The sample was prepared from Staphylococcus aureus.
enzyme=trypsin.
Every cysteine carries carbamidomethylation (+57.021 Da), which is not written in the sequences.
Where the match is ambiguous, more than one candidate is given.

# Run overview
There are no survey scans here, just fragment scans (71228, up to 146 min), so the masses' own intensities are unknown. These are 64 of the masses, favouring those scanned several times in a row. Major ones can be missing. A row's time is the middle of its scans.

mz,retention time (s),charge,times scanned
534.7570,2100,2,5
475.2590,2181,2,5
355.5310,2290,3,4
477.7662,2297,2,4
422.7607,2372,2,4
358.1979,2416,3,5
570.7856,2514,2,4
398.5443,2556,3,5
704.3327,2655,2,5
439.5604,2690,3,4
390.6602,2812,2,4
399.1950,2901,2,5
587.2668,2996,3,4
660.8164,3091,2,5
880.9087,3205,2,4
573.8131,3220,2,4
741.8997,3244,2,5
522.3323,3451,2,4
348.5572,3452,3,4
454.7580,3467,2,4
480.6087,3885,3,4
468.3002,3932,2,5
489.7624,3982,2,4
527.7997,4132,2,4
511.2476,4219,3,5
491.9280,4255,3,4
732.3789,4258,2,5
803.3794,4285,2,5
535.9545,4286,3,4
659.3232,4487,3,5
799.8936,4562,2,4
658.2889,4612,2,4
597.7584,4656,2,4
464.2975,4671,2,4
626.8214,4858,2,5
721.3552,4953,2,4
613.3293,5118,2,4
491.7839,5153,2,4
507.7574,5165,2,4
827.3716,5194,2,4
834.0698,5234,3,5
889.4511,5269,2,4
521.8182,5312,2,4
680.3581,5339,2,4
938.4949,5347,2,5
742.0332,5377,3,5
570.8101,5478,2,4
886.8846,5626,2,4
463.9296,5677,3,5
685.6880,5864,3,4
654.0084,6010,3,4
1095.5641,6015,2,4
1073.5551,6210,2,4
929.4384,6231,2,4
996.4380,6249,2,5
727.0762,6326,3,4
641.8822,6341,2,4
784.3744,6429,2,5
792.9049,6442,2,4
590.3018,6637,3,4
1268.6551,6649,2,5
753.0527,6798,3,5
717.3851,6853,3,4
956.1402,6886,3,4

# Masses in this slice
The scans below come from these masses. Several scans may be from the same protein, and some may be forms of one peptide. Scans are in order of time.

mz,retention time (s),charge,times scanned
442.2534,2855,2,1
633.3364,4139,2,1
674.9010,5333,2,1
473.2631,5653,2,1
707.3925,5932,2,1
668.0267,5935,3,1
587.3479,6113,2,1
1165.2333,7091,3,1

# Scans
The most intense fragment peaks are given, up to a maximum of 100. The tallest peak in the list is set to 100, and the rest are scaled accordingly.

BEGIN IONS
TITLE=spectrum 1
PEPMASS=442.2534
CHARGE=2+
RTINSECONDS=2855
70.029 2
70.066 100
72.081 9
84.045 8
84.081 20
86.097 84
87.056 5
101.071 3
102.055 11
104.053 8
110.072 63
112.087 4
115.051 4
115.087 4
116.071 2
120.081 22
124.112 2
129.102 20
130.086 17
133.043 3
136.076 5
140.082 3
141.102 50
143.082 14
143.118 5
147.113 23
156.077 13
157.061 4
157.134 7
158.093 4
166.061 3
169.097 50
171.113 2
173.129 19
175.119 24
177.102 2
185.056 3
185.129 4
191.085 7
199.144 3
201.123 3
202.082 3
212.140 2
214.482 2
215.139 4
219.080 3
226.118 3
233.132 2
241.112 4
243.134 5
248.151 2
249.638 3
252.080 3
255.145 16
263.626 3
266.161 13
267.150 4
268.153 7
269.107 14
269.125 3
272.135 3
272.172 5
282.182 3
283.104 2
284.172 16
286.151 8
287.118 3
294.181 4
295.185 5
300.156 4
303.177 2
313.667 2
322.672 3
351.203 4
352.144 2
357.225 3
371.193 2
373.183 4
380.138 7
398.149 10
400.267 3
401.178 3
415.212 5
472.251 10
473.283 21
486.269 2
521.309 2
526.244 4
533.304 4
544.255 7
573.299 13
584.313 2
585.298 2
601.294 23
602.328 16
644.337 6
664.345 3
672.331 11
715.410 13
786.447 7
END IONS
Candidates, best first:
#1 PAIEGIQR - secure
Protein: 3-beta hydroxysteroid dehydrogenase (ACR79_09330, A0A0E7XUD2)
Fragment assignments: y1 (175.119); y2 (303.177); y4 (473.283); y5 (602.328); y6 (715.410); y7 (786.447); b2 (169.097); b3 (282.182); y1-17 (158.093); y2-17 (286.151); y5-18 (584.313); y5-17 (585.298); a2 (141.102); internal-IEG (300.156); internal-AIEG (371.193); Imm-P (70.066); Imm-E-18 (84.045); Imm-L/I (86.097); Imm-Q (101.071); Imm-E (102.055); Imm-R-17 (112.087)

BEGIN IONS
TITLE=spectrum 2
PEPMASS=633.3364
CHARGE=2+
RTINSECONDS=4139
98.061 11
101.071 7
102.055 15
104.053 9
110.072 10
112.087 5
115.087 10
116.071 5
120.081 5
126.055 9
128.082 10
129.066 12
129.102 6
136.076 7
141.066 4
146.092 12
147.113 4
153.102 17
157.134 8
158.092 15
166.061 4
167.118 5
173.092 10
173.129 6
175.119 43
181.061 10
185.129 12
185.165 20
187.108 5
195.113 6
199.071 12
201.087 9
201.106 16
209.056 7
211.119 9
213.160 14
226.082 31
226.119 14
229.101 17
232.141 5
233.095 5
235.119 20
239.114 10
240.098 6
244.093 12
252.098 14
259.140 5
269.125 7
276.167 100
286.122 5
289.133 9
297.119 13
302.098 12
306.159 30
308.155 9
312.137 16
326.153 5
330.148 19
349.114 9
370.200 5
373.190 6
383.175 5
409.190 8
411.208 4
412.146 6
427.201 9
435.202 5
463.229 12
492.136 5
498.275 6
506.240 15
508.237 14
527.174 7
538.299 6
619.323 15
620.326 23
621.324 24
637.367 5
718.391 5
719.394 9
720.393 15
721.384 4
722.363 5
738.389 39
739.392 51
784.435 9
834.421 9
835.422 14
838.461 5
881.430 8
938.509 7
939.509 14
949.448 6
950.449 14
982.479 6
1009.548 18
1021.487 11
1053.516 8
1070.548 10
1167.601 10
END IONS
Candidates, best first:
#1 VLATGGTGFVGMR - probable
Protein: 3-beta hydroxysteroid dehydrogenase (ACR79_09330, A0A0E7XUD2)
Fragment assignments: y1 (175.119); y2 (306.159); y9 (881.430); y10 (982.479); y11 (1053.516); b2 (213.160); y1-17 (158.092); y2-17 (289.133); a2 (185.165); Imm-M (104.053); Imm-R-17 (112.087); Imm-F (120.081)
Probably co-isolated: ENADDVIAEMR, 2+, precursor 631.79. Ions: b2 (244.093); y3 (435.202); y4 (506.240); y5 (619.323); y6 (718.391)

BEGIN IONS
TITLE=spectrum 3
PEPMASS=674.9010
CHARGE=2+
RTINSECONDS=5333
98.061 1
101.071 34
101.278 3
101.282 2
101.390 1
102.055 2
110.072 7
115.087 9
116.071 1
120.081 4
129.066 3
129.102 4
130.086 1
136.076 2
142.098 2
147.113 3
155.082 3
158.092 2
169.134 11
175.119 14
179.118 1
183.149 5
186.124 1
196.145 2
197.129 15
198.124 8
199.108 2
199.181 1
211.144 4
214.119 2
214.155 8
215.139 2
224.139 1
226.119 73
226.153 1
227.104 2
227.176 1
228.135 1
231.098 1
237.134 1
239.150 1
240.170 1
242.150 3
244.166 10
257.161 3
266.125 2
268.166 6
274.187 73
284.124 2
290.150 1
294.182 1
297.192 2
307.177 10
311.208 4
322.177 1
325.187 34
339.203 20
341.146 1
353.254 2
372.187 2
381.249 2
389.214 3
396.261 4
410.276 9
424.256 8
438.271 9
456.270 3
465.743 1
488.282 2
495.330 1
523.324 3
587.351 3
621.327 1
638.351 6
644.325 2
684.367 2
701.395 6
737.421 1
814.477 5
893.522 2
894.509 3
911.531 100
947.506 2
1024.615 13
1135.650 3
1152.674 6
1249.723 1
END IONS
Candidates, best first:
#1 VPQIPLNVVDVR - secure
Protein: 3-beta hydroxysteroid dehydrogenase (ACR79_09330, A0A0E7XUD2)
Fragment assignments: y1 (175.119); y2 (274.187); y3 (389.214); y4 (488.282); y5 (587.351); y6 (701.395); y7 (814.477); y8 (911.531); y8^2+ (456.270); y9 (1024.615); y10 (1152.674); y11 (1249.723); b2 (197.129); b3 (325.187); b4 (438.271); y1-17 (158.092); y2-17 (257.161); y3-17 (372.187); y6-17 (684.367); y8-18 (893.522); y8-17 (894.509); y10-17 (1135.650); b2-18 (179.118); b3-18 (307.177); a2 (169.134); a3 (297.192); a4 (410.276); internal-IP-28 (183.149); internal-NV-28 (186.124); internal-PQ-28 (198.124); internal-IP (211.144); internal-NV (214.119); internal-QI-28 (214.155); internal-PQ (226.119); internal-LN (228.135); internal-QI (242.150); internal-PQI (339.203); internal-PLNV (424.256); internal-PLNVV (523.324); internal-PLNVVD (638.351); Imm-Q (101.071)

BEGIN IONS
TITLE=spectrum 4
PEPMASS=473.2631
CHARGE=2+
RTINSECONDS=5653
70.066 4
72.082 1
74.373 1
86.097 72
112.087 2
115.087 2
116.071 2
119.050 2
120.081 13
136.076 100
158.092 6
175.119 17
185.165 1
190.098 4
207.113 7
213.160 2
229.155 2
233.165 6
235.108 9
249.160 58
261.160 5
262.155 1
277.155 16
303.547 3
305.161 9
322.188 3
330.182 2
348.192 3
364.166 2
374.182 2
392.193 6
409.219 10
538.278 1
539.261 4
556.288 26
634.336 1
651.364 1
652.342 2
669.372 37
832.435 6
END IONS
Candidates, best first:
#1 LYLFSFR - secure
Protein: NADPH-dependent 7-cyano-7-deazaguanine reductase (queF, Q99VP5)
Fragment assignments: y1 (175.119); y2 (322.188); y3 (409.219); y4 (556.288); y5 (669.372); y6 (832.435); b2 (277.155); y1-17 (158.092); y2-17 (305.161); y3-17 (392.193); y4-18 (538.278); y4-17 (539.261); y5-18 (651.364); y5-17 (652.342); a2 (249.160); internal-FS-28 (207.113); internal-LF-28 (233.165); internal-FS (235.108); internal-LF (261.160); internal-LFS-18 (330.182); internal-LFS (348.192); Imm-L/I (86.097); Imm-R-17 (112.087); Imm-F (120.081); Imm-Y (136.076)

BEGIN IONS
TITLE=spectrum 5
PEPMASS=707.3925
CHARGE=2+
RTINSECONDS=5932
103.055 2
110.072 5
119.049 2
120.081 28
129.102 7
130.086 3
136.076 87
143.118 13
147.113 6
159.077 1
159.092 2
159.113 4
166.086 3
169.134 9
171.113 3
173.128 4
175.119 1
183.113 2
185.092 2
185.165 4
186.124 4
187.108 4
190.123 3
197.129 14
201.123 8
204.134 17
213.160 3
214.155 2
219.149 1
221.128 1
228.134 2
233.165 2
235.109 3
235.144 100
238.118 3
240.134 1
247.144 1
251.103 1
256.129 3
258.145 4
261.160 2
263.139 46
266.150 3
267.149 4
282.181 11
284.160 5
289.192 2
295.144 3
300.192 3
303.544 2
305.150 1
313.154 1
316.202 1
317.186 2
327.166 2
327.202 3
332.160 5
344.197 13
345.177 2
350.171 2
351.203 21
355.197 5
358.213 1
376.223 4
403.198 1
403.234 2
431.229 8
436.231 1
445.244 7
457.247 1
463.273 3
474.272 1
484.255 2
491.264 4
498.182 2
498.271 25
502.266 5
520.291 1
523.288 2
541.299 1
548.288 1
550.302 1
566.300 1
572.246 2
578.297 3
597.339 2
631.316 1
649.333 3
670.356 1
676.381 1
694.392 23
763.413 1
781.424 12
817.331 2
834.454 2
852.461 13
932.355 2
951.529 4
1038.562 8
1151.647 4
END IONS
Candidates, best first:
#1 YVLSVASPVFFGK - secure
Protein: 3-beta hydroxysteroid dehydrogenase (ACR79_09330, A0A0E7XUD2)
Fragment assignments: y1 (147.113); y2 (204.134); y3 (351.203); y4 (498.271); y5 (597.339); y6 (694.392); y7 (781.424); y8 (852.461); y9 (951.529); y10 (1038.562); y11 (1151.647); b2 (263.139); b3 (376.223); y1-18 (129.102); y1-17 (130.086); y2-18 (186.124); y2-17 (187.108); y7-18 (763.413); y8-18 (834.454); b3-18 (358.213); b4-18 (445.244); a2 (235.144); internal-VA-28 (143.118); internal-AS (159.077); internal-PV-28 (169.134); internal-VA (171.113); internal-LS-28 (173.128); internal-LS-18 (183.113); internal-SP (185.092); internal-VL-28 (185.165); internal-PV (197.129); internal-LS (201.123); internal-VL (213.160); internal-VF-28 (219.149); internal-ASP-18 (238.118); internal-SVA-18 (240.134); internal-VF (247.144); internal-ASP (256.129); internal-SVA (258.145); internal-SPV-18 (266.150); internal-FF-28 (267.149); internal-VLS-18 (282.181); internal-SPV (284.160); internal-FF (295.144); internal-VLS (300.192); internal-PVF (344.197); internal-SVAS (345.177); internal-VASP (355.197); internal-SPVF (431.229); internal-PVFF (491.264); internal-PVFFG (548.288); Imm-F (120.081); Imm-Y (136.076)

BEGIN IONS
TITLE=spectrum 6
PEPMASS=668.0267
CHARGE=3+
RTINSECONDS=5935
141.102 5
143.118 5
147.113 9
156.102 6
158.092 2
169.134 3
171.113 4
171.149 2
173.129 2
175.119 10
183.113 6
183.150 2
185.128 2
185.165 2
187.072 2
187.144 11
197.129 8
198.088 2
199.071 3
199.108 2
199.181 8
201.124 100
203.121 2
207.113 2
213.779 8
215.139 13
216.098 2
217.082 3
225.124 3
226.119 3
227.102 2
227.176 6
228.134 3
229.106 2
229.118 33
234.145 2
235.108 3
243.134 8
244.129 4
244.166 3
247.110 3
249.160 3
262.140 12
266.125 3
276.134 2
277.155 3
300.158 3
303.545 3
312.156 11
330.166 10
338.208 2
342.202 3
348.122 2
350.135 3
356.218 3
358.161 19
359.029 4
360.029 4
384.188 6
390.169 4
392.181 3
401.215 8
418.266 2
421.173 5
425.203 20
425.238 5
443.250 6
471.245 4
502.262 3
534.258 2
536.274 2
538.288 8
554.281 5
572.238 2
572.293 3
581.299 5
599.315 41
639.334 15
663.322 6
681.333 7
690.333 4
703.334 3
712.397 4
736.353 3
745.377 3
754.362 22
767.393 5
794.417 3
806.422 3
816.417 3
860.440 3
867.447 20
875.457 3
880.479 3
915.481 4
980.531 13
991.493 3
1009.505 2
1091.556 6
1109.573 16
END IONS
Candidates, best first:
#1 HQGIGSTIQSLIGEYAISK - secure
Protein: Acetyltransferase (DQU50_13575, A0A389V7F6)
Fragment assignments: y1 (147.113); y2 (234.145); y4 (418.266); y7 (767.393); y8 (880.479); b2 (266.125); b7 (681.333); b8 (794.417); b10 (1009.505); y4-17^2+ (201.124); b7-18 (663.322); b10-18 (991.493); internal-GIG (228.134); internal-IGE (300.158); internal-GEY (350.135); internal-GEYA (421.173)

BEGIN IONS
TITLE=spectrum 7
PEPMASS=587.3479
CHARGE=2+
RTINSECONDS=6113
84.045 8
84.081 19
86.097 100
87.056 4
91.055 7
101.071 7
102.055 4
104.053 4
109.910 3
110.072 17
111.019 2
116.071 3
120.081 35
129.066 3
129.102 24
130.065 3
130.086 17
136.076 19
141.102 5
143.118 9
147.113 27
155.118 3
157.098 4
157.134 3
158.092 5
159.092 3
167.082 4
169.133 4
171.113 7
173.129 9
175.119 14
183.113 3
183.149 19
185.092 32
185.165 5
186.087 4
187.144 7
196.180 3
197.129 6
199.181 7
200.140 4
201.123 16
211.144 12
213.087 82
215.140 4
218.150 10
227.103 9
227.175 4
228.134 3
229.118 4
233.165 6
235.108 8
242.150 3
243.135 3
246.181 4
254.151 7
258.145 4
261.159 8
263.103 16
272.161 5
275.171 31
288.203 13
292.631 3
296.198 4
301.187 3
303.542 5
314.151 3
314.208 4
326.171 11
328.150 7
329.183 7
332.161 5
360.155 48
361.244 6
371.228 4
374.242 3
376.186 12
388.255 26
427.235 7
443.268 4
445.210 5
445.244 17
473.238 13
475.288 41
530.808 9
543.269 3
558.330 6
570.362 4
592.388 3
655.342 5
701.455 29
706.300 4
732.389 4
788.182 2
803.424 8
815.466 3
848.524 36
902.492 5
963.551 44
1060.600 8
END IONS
Candidates, best first:
#1 LPDFILSLGAK - secure
Protein: 3-beta hydroxysteroid dehydrogenase (ACR79_09330, A0A0E7XUD2)
Fragment assignments: y1 (147.113); y2 (218.150); y3 (275.171); y4 (388.255); y5 (475.288); y7 (701.455); y8 (848.524); y9 (963.551); y10 (1060.600); y10^2+ (530.808); b2 (211.144); b3 (326.171); b4 (473.238); y1-18 (129.102); y1-17 (130.086); y2-18 (200.140); y2-17 (201.123); y3-17 (258.145); y4-17 (371.228); y6-18 (570.362); a2 (183.149); a4 (445.244); internal-GA-28 (101.071); internal-GA (129.066); internal-LG-28 (143.118); internal-LG (171.113); internal-PD-28 (185.092); internal-IL-28 (199.181); internal-PD (213.087); internal-IL (227.175); internal-FI-28 (233.165); internal-DF-28 (235.108); internal-LGA (242.150); internal-FI (261.159); internal-DF (263.103); internal-ILS-18 (296.198); internal-ILS (314.208); internal-SLGA (329.183); internal-PDF (360.155); internal-FIL (374.242); internal-DFI (376.186); Imm-K-17 (84.081); Imm-L/I (86.097); Imm-F (120.081)

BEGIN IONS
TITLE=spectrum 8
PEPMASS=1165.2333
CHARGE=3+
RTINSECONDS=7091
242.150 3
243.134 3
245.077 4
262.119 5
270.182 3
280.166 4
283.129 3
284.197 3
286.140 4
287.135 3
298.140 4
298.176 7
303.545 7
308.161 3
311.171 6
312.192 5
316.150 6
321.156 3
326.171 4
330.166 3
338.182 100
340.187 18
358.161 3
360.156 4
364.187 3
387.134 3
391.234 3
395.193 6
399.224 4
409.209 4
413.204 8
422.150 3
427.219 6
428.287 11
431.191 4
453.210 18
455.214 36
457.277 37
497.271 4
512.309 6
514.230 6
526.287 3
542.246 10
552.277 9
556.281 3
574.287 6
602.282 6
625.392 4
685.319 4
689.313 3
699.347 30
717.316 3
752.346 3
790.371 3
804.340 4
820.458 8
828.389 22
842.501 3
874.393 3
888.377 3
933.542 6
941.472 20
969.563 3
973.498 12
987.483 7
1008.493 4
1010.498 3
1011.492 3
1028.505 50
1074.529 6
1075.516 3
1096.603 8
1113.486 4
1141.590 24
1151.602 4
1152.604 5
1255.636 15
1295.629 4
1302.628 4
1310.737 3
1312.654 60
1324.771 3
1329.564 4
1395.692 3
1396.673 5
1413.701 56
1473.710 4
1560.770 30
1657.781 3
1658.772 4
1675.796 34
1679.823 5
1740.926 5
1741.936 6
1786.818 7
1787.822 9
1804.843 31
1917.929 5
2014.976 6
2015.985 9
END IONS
Candidates, best first:
#1 FNCPEFTSLCPITGQPDFATIYISYIPNVK via the M+1 peak - favoured
#2 IGDIVYPTAPFNGWYMATEIGVRNFIDDYR - outside chance
The fragments do not clearly separate these candidates.
Protein: NADPH-dependent 7-cyano-7-deazaguanine reductase (queF, Q99VP5), if the peptide is right
Fragment assignments for the first candidate: y4 (457.277); y7 (820.458); y8 (933.542); y9 (1096.603); y11 (1310.737); y15 (1740.926); b2 (262.119); b3 (422.150); y15 M+1 (1741.936)

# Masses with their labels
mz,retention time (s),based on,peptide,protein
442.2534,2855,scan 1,PAIEGIQR,3-beta hydroxysteroid dehydrogenase (A0A0E7XUD2)
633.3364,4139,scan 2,VLATGGTGFVGMR,3-beta hydroxysteroid dehydrogenase (A0A0E7XUD2)
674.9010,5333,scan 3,VPQIPLNVVDVR,3-beta hydroxysteroid dehydrogenase (A0A0E7XUD2)
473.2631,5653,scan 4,LYLFSFR,queF
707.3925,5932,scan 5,YVLSVASPVFFGK,3-beta hydroxysteroid dehydrogenase (A0A0E7XUD2)
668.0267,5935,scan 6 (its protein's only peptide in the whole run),HQGIGSTIQSLIGEYAISK,Acetyltransferase (A0A389V7F6) (rests on one peptide)
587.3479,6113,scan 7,LPDFILSLGAK,3-beta hydroxysteroid dehydrogenase (A0A0E7XUD2)
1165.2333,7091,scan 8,FNCPEFTSLCPITGQPDFATIYISYIPNVK via the M+1 peak (uncertain),"queF, if the peptide is right"

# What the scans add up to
- Scans 1, 2, 3, 5 and 7: 5 peptides of 3-beta hydroxysteroid dehydrogenase (ACR79_09330, A0A0E7XUD2). These scans cover residues 5-17, 78-90, 100-107, 215-226 and 279-289 of its 341 residues.